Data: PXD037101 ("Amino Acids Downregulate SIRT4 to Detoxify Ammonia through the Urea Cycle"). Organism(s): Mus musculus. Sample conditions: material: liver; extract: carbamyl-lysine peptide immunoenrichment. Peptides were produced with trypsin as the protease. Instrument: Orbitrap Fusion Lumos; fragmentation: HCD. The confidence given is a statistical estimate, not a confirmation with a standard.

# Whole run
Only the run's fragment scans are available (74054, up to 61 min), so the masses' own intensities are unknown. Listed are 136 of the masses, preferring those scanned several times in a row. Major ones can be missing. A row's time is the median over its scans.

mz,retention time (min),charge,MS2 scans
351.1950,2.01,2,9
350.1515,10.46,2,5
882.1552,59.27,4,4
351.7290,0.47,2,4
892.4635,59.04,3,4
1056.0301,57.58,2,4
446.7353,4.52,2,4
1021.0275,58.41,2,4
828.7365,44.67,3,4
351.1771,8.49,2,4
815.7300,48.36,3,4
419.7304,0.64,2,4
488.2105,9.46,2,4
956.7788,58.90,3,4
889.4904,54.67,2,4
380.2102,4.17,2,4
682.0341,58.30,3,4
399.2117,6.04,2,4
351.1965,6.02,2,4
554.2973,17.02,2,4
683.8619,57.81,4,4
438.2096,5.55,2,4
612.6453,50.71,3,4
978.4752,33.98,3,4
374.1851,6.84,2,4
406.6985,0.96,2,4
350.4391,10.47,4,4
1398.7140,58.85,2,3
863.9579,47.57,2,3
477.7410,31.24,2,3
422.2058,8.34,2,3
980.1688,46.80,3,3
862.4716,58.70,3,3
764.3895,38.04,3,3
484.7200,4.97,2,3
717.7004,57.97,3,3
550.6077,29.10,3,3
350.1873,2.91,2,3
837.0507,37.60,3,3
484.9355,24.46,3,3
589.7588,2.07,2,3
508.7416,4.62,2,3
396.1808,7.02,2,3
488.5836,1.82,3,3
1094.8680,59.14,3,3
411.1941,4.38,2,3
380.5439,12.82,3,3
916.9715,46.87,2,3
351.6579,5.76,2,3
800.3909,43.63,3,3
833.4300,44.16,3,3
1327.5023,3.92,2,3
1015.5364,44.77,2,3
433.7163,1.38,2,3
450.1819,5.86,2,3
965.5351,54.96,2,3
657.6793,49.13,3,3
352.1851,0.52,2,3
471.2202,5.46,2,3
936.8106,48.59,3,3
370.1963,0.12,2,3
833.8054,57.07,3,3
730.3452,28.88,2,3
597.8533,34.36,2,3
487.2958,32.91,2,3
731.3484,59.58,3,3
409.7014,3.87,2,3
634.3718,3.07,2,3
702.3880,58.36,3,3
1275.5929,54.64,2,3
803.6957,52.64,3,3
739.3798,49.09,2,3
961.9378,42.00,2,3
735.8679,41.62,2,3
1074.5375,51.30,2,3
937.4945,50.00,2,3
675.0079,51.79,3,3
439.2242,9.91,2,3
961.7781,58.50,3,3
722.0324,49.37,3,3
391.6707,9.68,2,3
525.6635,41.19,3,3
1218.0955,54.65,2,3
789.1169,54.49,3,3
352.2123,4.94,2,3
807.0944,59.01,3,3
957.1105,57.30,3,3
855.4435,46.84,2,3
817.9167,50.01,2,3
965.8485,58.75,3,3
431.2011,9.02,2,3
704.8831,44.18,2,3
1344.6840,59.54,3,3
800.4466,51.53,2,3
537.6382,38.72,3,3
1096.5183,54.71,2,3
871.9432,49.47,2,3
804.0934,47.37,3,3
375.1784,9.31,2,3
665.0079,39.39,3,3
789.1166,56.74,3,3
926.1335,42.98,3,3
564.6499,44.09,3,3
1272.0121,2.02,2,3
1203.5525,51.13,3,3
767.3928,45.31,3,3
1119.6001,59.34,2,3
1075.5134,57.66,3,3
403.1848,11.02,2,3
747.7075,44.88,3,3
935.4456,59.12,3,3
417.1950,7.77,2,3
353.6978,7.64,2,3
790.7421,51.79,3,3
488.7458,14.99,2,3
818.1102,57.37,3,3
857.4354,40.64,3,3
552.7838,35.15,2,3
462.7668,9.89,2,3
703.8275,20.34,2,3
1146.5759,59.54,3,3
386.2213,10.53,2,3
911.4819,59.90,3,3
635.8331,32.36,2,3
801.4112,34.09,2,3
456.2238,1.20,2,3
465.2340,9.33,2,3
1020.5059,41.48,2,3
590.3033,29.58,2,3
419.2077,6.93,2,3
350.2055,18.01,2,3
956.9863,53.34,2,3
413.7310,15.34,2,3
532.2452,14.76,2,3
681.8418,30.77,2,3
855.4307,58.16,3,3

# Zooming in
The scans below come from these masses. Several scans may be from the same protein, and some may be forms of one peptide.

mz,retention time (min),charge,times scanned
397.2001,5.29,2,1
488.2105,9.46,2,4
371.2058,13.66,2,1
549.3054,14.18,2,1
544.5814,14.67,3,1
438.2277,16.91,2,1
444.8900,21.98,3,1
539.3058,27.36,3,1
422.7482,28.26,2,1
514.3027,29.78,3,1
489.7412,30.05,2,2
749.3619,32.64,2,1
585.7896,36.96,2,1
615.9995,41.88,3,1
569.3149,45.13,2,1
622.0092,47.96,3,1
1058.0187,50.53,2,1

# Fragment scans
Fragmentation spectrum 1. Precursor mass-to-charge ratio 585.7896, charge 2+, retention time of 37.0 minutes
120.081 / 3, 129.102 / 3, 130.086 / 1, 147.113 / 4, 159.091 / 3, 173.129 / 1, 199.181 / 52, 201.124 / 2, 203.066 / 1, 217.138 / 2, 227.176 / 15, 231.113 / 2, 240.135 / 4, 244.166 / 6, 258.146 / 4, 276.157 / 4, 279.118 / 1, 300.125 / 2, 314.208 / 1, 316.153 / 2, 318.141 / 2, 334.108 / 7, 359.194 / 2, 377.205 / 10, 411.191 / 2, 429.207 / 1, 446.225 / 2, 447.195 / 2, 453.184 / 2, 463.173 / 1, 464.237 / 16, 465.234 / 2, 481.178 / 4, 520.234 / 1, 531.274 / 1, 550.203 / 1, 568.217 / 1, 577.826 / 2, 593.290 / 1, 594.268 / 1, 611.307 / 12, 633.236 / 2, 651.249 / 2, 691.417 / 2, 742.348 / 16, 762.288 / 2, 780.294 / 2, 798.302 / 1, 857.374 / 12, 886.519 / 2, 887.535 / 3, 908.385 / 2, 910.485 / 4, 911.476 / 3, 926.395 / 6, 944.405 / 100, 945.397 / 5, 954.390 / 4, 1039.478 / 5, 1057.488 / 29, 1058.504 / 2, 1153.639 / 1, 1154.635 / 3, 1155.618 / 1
Peak labels: Imm-F at 120.081 | y1-H2O at 129.102 | y1-NH3 at 130.086 | y1 at 147.113 | internal LS-CO at 173.129 | a2 at 199.181 | internal LS at 201.124 | internal SD at 203.066 | b2 at 227.176 | y2-H2O at 258.146 | y2 at 276.157 | internal MF at 279.118 | b3 at 314.208 | internal LSD at 316.153 | internal SDM at 334.108 | y3-H2O at 359.194 | y3 at 377.205 | y4-H2O at 446.225 | internal LSDM at 447.195 | y4 at 464.237 | internal SDMF at 481.178 | y5-H2O at 593.290 | y5 at 611.307 | y6 at 742.348 | y7 at 857.374 | y8-H2O at 926.395 | y8 at 944.405 | y9-H2O at 1039.478 | y9 at 1057.488
Rank 1: ILSDMFSTEK
Assignment confidence: confident
Source protein: Carboxylesterase 1C (Ces1c, P23953)

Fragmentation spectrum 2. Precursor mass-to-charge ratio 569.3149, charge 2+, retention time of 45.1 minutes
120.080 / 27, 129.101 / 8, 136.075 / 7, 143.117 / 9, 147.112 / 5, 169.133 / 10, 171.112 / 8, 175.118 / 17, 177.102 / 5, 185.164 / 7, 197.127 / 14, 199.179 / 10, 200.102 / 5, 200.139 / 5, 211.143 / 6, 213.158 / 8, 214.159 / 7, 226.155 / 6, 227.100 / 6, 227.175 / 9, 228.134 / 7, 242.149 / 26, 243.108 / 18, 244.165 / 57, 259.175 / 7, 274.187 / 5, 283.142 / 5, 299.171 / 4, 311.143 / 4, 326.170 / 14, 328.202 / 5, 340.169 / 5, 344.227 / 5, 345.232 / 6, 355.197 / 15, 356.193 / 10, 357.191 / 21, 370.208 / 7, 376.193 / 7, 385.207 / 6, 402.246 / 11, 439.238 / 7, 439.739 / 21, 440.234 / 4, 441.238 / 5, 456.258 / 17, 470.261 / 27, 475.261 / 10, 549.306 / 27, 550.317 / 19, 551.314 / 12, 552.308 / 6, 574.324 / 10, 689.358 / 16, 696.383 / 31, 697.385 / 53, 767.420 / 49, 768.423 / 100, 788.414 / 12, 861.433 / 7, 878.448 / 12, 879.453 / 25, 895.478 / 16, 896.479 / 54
Peak labels: Imm-F at 120.080 | y1 at 175.118 | b3 at 242.149 | y2 at 274.187 | internal GLQ at 299.171 | b4 at 370.208 | y3 at 402.246 | y5 at 696.383 | y5 isotope at 697.385 | y6 at 767.420 | y6 isotope at 768.423 | y7-NH3 at 878.448 | y7-NH3 isotope at 879.453 | y7 at 895.478 | y7 isotope at 896.479
Rank 1: AGLQAFFQVR via the M+1 peak
Assignment confidence: fairly confident
Source protein: Ceruloplasmin (Cp, Q61147)

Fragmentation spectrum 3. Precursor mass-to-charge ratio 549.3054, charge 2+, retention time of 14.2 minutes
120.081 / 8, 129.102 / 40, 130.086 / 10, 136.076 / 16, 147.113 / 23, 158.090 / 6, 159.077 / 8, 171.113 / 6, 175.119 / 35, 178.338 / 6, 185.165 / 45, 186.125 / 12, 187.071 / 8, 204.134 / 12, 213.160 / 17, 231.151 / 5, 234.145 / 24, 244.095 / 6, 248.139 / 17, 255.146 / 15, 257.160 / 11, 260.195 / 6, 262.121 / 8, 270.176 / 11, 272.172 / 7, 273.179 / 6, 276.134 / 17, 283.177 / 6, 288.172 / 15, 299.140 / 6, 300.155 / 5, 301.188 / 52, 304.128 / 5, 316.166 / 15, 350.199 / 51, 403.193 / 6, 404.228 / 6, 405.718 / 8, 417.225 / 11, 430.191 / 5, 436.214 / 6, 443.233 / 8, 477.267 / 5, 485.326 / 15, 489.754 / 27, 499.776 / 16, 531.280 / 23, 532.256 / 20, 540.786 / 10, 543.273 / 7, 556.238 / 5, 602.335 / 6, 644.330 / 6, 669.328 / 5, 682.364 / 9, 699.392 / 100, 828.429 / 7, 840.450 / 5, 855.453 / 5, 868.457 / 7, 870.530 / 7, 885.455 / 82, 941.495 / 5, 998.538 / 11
Peak labels: y1-NH3 at 158.090 | internal GE-CO at 159.077 | internal LG at 171.113 | y1 at 175.119 | a2 at 185.165 | internal GE at 187.071 | b2 at 213.160 | b3 at 270.176 | internal PK[Carbamidomethyl] at 283.177 | internal LGE at 300.155 | y5^2 at 350.199 | y6-H2O^2 at 405.718 | y3 at 417.225 | y7^2 at 443.233 | y8^2 at 499.776 | parent-NH3^2 at 540.786 | y4 at 602.335 | y5-NH3 at 682.364 | y5 at 699.392 | y6 at 828.429 | y7 at 885.455 | y8 at 998.538
Rank 1: VLGEPK[Carbamidomethyl]QNR
Assignment confidence: fairly confident
Source protein: Protein-glutamine gamma-glutamyltransferase 2 (Tgm2, P21981)

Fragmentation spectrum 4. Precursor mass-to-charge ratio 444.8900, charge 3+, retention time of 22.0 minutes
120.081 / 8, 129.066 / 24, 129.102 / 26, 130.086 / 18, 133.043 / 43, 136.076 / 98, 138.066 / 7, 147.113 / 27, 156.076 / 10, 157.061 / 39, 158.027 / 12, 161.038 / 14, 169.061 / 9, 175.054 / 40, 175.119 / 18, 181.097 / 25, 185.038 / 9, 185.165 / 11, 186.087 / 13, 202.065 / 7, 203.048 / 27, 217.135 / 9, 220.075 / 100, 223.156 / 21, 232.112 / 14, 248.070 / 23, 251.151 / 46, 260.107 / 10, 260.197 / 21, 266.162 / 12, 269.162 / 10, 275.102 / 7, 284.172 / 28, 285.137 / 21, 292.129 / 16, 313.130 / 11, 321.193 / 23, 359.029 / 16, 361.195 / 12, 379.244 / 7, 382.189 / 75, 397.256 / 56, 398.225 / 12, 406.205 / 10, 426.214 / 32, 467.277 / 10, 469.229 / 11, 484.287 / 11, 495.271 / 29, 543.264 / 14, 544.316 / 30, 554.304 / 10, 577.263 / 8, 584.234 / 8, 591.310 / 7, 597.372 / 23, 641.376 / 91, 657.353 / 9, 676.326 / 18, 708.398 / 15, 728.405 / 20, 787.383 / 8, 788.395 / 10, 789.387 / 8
Peak labels: no ion series assigned
Rank 1: unassigned

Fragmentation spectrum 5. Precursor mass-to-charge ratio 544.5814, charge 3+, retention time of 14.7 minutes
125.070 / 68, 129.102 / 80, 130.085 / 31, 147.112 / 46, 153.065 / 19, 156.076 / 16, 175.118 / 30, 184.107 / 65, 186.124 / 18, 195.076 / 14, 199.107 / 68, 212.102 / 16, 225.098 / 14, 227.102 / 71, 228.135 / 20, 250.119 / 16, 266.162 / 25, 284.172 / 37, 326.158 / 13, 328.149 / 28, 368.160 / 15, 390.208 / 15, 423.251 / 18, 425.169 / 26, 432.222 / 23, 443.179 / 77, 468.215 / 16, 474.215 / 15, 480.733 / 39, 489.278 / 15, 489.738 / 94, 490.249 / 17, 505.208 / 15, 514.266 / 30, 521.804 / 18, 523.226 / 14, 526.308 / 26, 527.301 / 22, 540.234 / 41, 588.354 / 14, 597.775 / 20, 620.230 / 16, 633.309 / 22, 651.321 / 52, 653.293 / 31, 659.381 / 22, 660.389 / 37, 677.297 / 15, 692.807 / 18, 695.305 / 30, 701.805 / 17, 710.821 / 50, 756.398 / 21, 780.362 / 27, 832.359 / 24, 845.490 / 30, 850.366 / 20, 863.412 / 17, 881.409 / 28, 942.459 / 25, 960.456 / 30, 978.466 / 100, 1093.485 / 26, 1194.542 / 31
Peak labels: y1-H2O at 129.102 | y1-NH3 at 130.085 | y1 at 147.112 | a2 at 184.107 | b2-NH3 at 195.076 | internal PT at 199.107 | b2 at 212.102 | internal PE at 227.102 | y2-H2O at 266.162 | y2 at 284.172 | y5^2 at 326.158 | internal PET at 328.149 | internal PETD at 443.179 | y12^3 at 474.215 | y8-H2O^2 at 480.733 | y8^2 at 489.738 | y4 at 514.266 | internal PPETD at 540.234 | y10^2 at 597.775 | y5-H2O at 633.309 | y5 at 651.321 | y11-H2O^2 at 653.293 | y12-H2O^2 at 701.805 | y12^2 at 710.821 | y6 at 780.362 | y7-H2O at 863.412 | y7 at 881.409 | y8-H2O at 960.456 | y8 at 978.466 | y9 at 1093.485 | y10 at 1194.542
Rank 1: NPPETDPTEHTEHK
Assignment confidence: confident
Source protein: Carboxylesterase 1C (Ces1c, P23953)

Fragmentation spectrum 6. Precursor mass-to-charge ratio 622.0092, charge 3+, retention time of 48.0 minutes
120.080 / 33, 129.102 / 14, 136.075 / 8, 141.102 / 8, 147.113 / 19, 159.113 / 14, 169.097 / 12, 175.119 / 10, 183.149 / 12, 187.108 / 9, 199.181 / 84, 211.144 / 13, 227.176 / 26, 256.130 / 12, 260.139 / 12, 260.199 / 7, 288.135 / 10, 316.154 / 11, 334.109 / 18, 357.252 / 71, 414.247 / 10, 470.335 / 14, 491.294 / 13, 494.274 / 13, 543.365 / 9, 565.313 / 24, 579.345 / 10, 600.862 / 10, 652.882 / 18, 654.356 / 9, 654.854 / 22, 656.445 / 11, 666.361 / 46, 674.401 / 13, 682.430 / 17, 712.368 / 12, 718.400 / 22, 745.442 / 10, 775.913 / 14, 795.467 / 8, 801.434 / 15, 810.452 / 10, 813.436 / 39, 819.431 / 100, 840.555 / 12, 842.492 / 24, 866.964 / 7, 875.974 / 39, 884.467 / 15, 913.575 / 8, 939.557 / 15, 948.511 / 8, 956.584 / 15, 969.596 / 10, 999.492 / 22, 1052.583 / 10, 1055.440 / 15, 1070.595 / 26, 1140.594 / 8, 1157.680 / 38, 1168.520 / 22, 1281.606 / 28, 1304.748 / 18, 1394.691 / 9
Relative to scan 1, the neutral mass is about 693.44 Da heavier. Shared peaks include that scan's b2 and y1. Shifted by that mass: that scan's y2 to 969.596 (y8 here), y4 to 1157.680 (y10 here), y5 to 1304.748 (y11 here).
Peak labels: Imm-F at 120.080 | y1-H2O at 129.102 | y1 at 147.113 | internal LP-CO at 183.149 | a2 at 199.181 | internal LP at 211.144 | b2 at 227.176 | y2 at 260.199 | internal SDM at 334.109 | y3 at 357.252 | y4 at 470.335 | y10^2 at 579.345 | y11^2 at 652.882 | y12^2 at 718.400 | y13^2 at 775.913 | y14^2 at 819.431 | y7 at 840.555 | y15-H2O^2 at 866.964 | y15^2 at 875.974 | y8 at 969.596 | y10 at 1157.680 | b11 at 1281.606 | y11 at 1304.748 | b12 at 1394.691
Rank 1: ILSDMFSTEKEILPLK
Assignment confidence: confident
Source protein: Carboxylesterase 1C (Ces1c, P23953)

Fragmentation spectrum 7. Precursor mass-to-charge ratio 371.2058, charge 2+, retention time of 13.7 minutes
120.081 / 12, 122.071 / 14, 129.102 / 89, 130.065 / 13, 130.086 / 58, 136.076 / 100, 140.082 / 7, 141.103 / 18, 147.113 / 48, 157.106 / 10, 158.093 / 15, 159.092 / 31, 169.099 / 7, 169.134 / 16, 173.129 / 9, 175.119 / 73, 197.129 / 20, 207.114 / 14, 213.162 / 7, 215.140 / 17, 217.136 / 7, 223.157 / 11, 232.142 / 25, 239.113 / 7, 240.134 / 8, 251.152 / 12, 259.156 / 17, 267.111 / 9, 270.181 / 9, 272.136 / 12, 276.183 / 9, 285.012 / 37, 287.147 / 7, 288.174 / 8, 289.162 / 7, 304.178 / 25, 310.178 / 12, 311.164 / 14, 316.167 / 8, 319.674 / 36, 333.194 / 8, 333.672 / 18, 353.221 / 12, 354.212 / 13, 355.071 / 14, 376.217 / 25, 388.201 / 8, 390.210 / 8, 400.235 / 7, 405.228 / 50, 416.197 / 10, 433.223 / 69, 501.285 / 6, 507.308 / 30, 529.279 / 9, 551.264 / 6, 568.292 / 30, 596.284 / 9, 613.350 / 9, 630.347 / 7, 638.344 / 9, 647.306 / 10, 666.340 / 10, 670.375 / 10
Peak labels: no ion series assigned
Rank 1: none found

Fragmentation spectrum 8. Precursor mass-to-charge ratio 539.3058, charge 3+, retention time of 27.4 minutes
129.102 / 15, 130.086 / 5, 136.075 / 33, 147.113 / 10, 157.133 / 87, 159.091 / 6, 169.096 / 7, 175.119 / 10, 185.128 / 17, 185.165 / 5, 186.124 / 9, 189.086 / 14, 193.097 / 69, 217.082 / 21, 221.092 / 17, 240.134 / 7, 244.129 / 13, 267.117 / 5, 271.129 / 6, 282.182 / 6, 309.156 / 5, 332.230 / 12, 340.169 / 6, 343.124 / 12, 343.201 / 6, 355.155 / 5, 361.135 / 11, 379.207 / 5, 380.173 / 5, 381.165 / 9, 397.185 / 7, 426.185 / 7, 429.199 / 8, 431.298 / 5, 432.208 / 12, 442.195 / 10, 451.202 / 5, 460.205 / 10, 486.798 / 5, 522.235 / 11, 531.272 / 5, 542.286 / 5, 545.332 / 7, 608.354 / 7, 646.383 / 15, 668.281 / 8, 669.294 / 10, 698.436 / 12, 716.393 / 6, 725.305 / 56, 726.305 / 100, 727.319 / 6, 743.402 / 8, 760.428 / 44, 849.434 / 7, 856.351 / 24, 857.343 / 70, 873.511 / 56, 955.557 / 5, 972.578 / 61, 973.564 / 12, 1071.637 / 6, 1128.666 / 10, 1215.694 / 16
Peak labels: y1-H2O at 129.102 | y1-NH3 at 130.086 | y1 at 147.113 | a2 at 157.133 | b2 at 185.128 | internal SGV at 244.129 | y3 at 332.230 | internal SESG at 361.135 | y4 at 431.298 | y9^2 at 486.798 | y5 at 545.332 | y12^2 at 608.354 | y6 at 646.383 | y14^2 at 716.393 | b8 at 743.402 | y7 at 760.428 | y8 at 873.511 | y9-NH3 at 955.557 | y9 at 972.578 | y10 at 1071.637 | y11 at 1128.666 | y12 at 1215.694
Rank 1: AISESGVVINTNVGKK
Assignment confidence: confident
Source protein: Carboxylesterase 1C (Ces1c, P23953)

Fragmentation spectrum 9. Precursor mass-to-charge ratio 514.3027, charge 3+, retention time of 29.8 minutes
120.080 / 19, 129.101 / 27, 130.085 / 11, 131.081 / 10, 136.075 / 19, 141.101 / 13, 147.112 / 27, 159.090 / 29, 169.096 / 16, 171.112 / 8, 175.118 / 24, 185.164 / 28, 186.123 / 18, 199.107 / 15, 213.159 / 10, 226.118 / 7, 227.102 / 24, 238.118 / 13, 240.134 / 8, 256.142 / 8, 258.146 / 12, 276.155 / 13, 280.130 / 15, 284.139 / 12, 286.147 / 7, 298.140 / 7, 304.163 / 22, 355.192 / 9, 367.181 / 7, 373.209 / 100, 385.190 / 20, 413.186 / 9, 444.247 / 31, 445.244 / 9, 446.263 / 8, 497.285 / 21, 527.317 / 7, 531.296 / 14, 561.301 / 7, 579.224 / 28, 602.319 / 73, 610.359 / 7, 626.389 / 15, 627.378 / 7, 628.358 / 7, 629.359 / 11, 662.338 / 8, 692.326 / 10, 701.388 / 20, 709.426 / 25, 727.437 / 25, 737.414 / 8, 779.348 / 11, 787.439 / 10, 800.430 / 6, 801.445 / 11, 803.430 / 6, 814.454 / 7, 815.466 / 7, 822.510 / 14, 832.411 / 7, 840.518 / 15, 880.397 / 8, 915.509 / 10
Peak labels: y1-H2O at 129.101 | y1-NH3 at 130.085 | internal AP-CO at 141.101 | y1 at 147.112 | internal AP at 169.096 | a2 at 185.164 | internal PE-CO at 199.107 | b2 at 213.159 | internal PE at 227.102 | internal AAP at 240.134 | y5^2 at 258.146 | y2 at 276.155 | internal APE-H2O at 280.130 | internal APE at 298.140 | y3-H2O at 355.192 | y3 at 373.209 | y4 at 444.247 | b4 at 527.317 | y6 at 602.319 | b5 at 626.389 | y7 at 701.388 | b6-H2O at 709.426 | b6 at 727.437 | y8 at 814.454 | b7-H2O at 822.510 | b7 at 840.518 | y9 at 915.509
Rank 1: VLEK[Carbamidomethyl]VTLVSAAPEK
Assignment confidence: leaning
Source protein: Acyl-coenzyme A thioesterase 13 (Acot13, Q9CQR4), if the peptide is right

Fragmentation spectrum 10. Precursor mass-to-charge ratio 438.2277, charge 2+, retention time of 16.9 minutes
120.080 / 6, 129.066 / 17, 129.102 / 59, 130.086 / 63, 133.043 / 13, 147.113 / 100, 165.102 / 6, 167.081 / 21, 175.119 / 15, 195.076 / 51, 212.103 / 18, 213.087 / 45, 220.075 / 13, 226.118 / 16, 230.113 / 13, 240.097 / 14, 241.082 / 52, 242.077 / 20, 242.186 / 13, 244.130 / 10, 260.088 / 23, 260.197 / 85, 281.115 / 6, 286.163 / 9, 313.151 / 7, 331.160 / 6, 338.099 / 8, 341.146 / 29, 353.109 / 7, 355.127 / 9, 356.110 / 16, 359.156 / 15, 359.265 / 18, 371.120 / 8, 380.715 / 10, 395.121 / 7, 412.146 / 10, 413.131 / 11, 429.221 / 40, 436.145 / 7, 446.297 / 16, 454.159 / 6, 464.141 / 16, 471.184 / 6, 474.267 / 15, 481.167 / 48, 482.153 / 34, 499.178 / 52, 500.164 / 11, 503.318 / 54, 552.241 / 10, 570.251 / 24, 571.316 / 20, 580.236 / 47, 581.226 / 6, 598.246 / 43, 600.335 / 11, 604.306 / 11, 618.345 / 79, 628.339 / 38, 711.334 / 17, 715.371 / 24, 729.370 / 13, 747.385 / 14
Peak labels: y1-H2O at 129.102 | y1-NH3 at 130.086 | y1 at 147.113 | internal GSV-H2O at 226.118 | a2 at 230.113 | b2-H2O at 240.097 | b2-NH3 at 241.082 | internal DGS-H2O at 242.077 | y2-H2O at 242.186 | internal GSV at 244.130 | internal DGS at 260.088 | y2 at 260.197 | b3-H2O at 355.127 | b3-NH3 at 356.110 | internal DGSV at 359.156 | y3 at 359.265 | b4-H2O at 412.146 | b4-NH3 at 413.131 | parent-H2O^2 at 429.221 | y4 at 446.297 | b5-H2O at 499.178 | b5-NH3 at 500.164 | y5 at 503.318 | b6-H2O at 598.246 | y6-H2O at 600.335 | y6 at 618.345 | b7-H2O at 711.334 | y7-H2O at 729.370 | y7 at 747.385
Rank 1: QEDGSVLK
Assignment confidence: confident
Source protein: Protein-glutamine gamma-glutamyltransferase 2 (Tgm2, P21981)
Likely interfering peptide: C[Carbamidomethyl]SGPGLER, charge 2, m/z 438.21; its peaks: y1 at 175.119 | y4 at 474.267 | y5 at 571.316 | y6 at 628.339 | y7 at 715.371

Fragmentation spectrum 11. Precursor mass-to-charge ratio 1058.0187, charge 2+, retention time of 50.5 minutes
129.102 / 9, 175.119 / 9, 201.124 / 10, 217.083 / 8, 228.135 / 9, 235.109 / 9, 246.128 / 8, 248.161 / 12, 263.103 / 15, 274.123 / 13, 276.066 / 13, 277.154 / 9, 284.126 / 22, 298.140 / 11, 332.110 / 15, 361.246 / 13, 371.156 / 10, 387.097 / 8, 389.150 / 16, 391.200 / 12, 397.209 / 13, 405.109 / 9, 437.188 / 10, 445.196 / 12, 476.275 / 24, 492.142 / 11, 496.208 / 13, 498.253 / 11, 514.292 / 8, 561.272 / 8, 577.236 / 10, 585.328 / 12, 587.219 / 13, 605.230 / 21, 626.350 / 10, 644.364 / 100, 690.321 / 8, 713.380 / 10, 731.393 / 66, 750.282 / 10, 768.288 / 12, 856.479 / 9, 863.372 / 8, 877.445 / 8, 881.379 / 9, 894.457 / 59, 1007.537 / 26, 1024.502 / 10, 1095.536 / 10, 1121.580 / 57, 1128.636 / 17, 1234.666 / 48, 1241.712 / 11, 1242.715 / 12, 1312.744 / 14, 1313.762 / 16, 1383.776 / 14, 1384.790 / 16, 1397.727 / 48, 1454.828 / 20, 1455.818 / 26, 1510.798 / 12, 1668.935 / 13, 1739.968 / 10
Peak labels: y1-H2O at 129.102 | b2 at 201.124 | internal SE at 217.083 | internal LN at 228.135 | internal C[Carbamidomethyl]L-CO at 246.128 | y2 at 248.161 | internal C[Carbamidomethyl]L at 274.123 | internal DC[Carbamidomethyl] at 276.066 | internal LY at 277.154 | internal PAD at 284.126 | internal SED at 332.110 | y3 at 361.246 | internal SPAD at 371.156 | internal EDC[Carbamidomethyl]-H2O at 387.097 | internal DC[Carbamidomethyl]L at 389.150 | internal YLN at 391.200 | internal PADL at 397.209 | internal EDC[Carbamidomethyl] at 405.109 | internal C[Carbamidomethyl]LY at 437.188 | b4 at 445.196 | y4 at 476.275 | internal SEDC[Carbamidomethyl] at 492.142 | b5-H2O at 587.219 | b5 at 605.230 | y6-H2O at 626.350 | y6 at 644.364 | y7-H2O at 713.380 | y7 at 731.393 | b7-H2O at 863.372 | y8-NH3 at 877.445 | b7 at 881.379 | y8 at 894.457 | y9 at 1007.537 | y10 at 1121.580 | y11 at 1234.666 | y12 at 1397.727 | y13 at 1510.798
Rank 1: ISEDC[Carbamidomethyl]LYLNIYSPADLTK
Assignment confidence: confident
Source protein: Carboxylesterase 1C (Ces1c, P23953)

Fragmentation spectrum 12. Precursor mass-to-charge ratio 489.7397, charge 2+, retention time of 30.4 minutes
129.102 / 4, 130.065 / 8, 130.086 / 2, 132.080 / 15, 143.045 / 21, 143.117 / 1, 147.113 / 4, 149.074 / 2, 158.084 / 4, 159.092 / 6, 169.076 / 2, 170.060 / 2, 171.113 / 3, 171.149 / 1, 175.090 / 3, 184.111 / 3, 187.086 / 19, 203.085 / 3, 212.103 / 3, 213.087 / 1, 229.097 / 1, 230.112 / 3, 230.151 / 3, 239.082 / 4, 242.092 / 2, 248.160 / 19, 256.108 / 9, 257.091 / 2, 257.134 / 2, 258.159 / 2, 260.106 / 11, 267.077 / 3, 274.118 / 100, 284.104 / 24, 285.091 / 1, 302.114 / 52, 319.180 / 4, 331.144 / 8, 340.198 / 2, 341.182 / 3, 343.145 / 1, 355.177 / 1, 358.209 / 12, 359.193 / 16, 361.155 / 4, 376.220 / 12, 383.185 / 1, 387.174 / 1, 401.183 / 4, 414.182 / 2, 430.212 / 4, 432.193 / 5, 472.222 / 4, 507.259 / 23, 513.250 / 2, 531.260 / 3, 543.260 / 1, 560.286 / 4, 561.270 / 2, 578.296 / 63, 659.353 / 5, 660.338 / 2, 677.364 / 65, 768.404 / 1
Peak labels: y1-H2O at 129.102 | y1-NH3 at 130.086 | internal VA-CO at 143.117 | y1 at 147.113 | Imm-W at 159.092 | internal VA at 171.113 | internal AM-CO at 175.090 | internal AM at 203.085 | internal QT-H2O at 212.103 | internal QT at 230.112 | y2-H2O at 230.151 | y2 at 248.160 | internal MQ at 260.106 | a2 at 274.118 | b2-H2O at 284.104 | b2 at 302.114 | internal AMQ at 331.144 | internal MQT-H2O at 343.145 | y3-H2O at 358.209 | y3-NH3 at 359.193 | internal MQT at 361.155 | y3 at 376.220 | b3 at 401.183 | internal VAMQ at 430.212 | internal AMQT at 432.193 | b4 at 472.222 | y4 at 507.259 | y5-H2O at 560.286 | y5-NH3 at 561.270 | y5 at 578.296 | y6-H2O at 659.353 | y6-NH3 at 660.338 | y6 at 677.364
Rank 1: DWVAMQTK
Assignment confidence: confident
Source protein: Cytochrome c oxidase subunit 4 isoform 1, mitochondrial (Cox4i1, P19783)

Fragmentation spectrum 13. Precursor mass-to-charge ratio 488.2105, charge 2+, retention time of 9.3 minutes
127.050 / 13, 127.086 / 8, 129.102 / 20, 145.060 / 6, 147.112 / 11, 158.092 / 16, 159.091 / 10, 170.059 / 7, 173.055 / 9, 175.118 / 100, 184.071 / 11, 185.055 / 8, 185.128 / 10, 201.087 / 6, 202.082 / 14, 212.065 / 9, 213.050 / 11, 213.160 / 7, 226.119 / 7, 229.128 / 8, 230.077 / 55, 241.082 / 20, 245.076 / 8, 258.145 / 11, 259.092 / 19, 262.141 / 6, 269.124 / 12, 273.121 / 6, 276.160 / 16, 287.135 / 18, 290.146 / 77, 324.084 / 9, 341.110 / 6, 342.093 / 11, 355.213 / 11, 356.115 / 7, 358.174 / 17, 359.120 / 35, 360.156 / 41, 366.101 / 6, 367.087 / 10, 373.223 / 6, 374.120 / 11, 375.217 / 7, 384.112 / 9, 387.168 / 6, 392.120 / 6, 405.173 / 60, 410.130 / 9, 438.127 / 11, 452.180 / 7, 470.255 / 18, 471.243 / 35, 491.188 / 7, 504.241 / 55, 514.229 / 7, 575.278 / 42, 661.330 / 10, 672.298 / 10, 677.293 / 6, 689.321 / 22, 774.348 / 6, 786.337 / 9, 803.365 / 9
Peak labels: a2 at 145.060 | y1-NH3 at 158.092 | b2 at 173.055 | y1 at 175.118 | internal DN-CO at 202.082 | internal DN at 230.077 | y2-NH3 at 273.121 | y2 at 290.146 | b4-NH3 at 384.112 | y3 at 405.173 | y4 at 504.241 | y5 at 575.278 | y6-NH3 at 672.298 | y6 at 689.321 | y7-NH3 at 786.337 | y7 at 803.365
Rank 1: GDNNAVDDR
Assignment confidence: confident
Source protein: Signal peptidase complex catalytic subunit SEC11A (Sec11a, Q9R0P6)

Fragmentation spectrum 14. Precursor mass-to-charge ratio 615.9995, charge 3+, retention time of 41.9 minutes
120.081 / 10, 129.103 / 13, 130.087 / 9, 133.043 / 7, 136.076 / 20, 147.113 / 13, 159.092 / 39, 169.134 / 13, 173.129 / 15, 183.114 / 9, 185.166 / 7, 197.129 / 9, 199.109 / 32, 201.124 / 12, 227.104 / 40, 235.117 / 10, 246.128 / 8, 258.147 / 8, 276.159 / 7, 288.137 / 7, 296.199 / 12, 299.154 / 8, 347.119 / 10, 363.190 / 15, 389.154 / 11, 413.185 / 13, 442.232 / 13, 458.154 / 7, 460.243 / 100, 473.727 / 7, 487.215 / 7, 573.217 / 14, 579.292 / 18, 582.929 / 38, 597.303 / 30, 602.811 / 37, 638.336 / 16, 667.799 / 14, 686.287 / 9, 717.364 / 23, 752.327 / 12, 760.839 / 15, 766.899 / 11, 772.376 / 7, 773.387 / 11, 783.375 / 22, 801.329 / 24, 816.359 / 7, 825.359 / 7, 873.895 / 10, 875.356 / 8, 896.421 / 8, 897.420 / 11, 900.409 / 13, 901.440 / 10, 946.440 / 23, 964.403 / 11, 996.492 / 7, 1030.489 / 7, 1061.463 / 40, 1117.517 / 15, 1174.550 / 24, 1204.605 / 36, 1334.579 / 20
Peak labels: y1-H2O at 129.103 | y1-NH3 at 130.087 | Imm-C(cam) at 133.043 | y1 at 147.113 | a2 at 173.129 | b2-H2O at 183.114 | b2 at 201.124 | b3-H2O at 296.199 | y9^2 at 602.811 | y10^2 at 638.336 | y12^2 at 717.364 | y13^2 at 766.899 | y9 at 1204.605
Rank 1: VTLVSAAPEK[Carbamidomethyl]LIC[Carbamidomethyl]EMK
Assignment confidence: doubtful
Source protein: Acyl-coenzyme A thioesterase 13 (Acot13, Q9CQR4), if the peptide is right

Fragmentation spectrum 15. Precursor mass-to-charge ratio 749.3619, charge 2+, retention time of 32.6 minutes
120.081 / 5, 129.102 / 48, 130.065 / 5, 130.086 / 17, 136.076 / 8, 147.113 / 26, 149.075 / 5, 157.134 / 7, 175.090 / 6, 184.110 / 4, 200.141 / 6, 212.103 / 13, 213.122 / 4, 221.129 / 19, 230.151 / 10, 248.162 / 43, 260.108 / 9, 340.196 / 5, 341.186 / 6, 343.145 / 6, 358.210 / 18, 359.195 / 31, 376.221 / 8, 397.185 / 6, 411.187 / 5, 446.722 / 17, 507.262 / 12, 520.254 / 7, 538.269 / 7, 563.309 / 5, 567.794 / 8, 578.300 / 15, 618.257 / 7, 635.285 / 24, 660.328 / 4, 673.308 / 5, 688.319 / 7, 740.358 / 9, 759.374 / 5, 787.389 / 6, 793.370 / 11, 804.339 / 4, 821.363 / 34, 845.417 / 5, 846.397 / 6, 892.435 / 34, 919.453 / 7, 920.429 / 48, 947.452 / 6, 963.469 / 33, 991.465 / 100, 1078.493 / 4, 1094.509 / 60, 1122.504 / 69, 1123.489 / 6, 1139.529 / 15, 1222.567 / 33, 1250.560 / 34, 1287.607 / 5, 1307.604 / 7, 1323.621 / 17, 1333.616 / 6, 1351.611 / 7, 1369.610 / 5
Relative to scan 12, the neutral mass is about 519.24 Da heavier. Recurring here: scan 12's y1, y2, y3, y4 and y5. Shifted by that mass: scan 12's b2 to 821.363 (b6 here), b3 to 920.429 (b7 here), b4 to 991.465 (b8 here).
Peak labels: Imm-F at 120.081 | y1-H2O at 129.102 | y1-NH3 at 130.086 | y1 at 147.113 | a2 at 221.129 | y2-H2O at 230.151 | y2 at 248.162 | internal MQ at 260.108 | y3-H2O at 358.210 | y3-NH3 at 359.195 | y3 at 376.221 | b6^2 at 411.187 | y4 at 507.262 | b4 at 520.254 | y9^2 at 567.794 | y5 at 578.300 | b5-NH3 at 618.257 | b5 at 635.285 | parent-H2O^2 at 740.358 | a6 at 793.370 | b6-NH3 at 804.339 | b6 at 821.363 | a7 at 892.435 | b7 at 920.429 | a8 at 963.469 | b8 at 991.465 | a9 at 1094.509 | b9 at 1122.504 | a10 at 1222.567 | b10 at 1250.560 | a11 at 1323.621 | b11-H2O at 1333.616 | b11 at 1351.611
Rank 1: TFDRDWVAMQTK
Assignment confidence: confident
Source protein: Cytochrome c oxidase subunit 4 isoform 1, mitochondrial (Cox4i1, P19783)

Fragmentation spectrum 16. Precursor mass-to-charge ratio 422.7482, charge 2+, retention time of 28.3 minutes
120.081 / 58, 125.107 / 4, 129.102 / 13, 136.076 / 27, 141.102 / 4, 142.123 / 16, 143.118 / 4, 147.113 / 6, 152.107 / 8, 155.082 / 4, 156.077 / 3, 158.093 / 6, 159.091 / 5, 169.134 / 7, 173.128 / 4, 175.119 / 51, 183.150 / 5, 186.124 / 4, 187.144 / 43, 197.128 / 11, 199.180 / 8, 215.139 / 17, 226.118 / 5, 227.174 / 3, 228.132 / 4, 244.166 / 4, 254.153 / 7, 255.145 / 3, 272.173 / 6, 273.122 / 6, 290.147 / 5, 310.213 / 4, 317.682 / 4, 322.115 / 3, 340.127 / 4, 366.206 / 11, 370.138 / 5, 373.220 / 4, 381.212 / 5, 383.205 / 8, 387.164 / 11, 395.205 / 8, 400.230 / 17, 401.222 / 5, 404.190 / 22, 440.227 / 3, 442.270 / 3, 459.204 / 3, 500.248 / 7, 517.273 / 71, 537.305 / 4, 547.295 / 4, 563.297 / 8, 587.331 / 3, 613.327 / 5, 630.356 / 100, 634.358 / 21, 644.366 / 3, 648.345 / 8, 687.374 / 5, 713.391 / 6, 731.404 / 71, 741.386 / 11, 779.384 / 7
Peak labels: y1-NH3 at 158.093 | y1 at 175.119 | a2 at 187.144 | b2-H2O at 197.128 | internal IL-CO at 199.180 | b2 at 215.139 | internal IL at 227.174 | internal LN at 228.132 | y2-NH3 at 273.122 | y2 at 290.147 | b3-H2O at 310.213 | y6^2 at 366.206 | y3-NH3 at 387.164 | y3 at 404.190 | internal TILN at 442.270 | y4-NH3 at 500.248 | y4 at 517.273 | y5-NH3 at 613.327 | y5 at 630.356 | y6-H2O at 713.391 | y6 at 731.404
Rank 1: LTILNDR
Assignment confidence: fairly confident
Likely interfering peptide: FSDHMTFPQR, charge 3, m/z 422.53; its peaks: y3 at 400.230 | y4 at 547.295 | y5 at 648.345 | y6 at 779.384

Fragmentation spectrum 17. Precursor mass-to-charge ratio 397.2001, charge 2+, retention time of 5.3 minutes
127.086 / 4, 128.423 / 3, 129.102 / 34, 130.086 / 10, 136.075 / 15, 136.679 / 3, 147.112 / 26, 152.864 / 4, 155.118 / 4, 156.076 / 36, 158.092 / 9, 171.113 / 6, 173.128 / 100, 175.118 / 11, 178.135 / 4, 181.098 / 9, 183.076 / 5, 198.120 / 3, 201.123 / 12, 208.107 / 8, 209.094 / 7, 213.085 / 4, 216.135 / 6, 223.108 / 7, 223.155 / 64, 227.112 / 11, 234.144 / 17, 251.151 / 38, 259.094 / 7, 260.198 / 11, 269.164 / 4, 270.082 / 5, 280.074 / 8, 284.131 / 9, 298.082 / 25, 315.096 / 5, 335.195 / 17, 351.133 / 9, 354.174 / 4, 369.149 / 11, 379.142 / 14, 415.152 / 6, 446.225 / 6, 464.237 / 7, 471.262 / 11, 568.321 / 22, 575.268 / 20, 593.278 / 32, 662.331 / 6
Peak labels: y1-H2O at 129.102 | y1-NH3 at 130.086 | y1 at 147.112 | a2 at 173.128 | b2 at 201.123 | y2-H2O at 216.135 | y2 at 234.144 | y3 at 335.195 | y4-H2O at 446.225 | y4 at 464.237 | y5-H2O at 575.268 | y5 at 593.278
Rank 1: SLEETSK
Assignment confidence: confident
Source protein: Ankyrin-3 (Ank3, G5E8K5)

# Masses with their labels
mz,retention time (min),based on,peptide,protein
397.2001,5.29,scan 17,SLEETSK,Ank3
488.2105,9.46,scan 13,GDNNAVDDR,Sec11a
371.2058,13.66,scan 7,not assigned,-
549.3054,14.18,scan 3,VLGEPK[Carbamidomethyl]QNR,Tgm2
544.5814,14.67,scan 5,NPPETDPTEHTEHK,Ces1c
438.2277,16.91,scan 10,QEDGSVLK,Tgm2
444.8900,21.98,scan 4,not assigned,-
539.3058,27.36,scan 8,AISESGVVINTNVGKK,Ces1c
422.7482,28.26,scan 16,LTILNDR,-
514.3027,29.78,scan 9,VLEK[Carbamidomethyl]VTLVSAAPEK (uncertain),"Acot13, if the peptide is right"
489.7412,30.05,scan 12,DWVAMQTK,Cox4i1
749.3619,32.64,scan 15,TFDRDWVAMQTK,Cox4i1
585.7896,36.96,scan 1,ILSDMFSTEK,Ces1c
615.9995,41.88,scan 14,VTLVSAAPEK[Carbamidomethyl]LIC[Carbamidomethyl]EMK (only a guess),"Acot13, if the peptide is right"
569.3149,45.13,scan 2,AGLQAFFQVR via the M+1 peak,Cp
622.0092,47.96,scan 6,ILSDMFSTEKEILPLK,Ces1c
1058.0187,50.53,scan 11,ISEDC[Carbamidomethyl]LYLNIYSPADLTK,Ces1c

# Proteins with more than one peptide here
- Scans 1, 5, 6, 8 and 11: 5 peptides of Carboxylesterase 1C (Ces1c, P23953). These scans cover residues 96-129, 243-258 and 541-554 of its 554 residues.
- Scans 3 and 10: 2 peptides of Protein-glutamine gamma-glutamyltransferase 2 (Tgm2, P21981). These scans cover residues 407-414 and 592-600 of its 686 residues.
- Scans 12 and 15: 2 peptides of Cytochrome c oxidase subunit 4 isoform 1, mitochondrial (Cox4i1, P19783). These scans cover residues 132-143 of its 169 residues.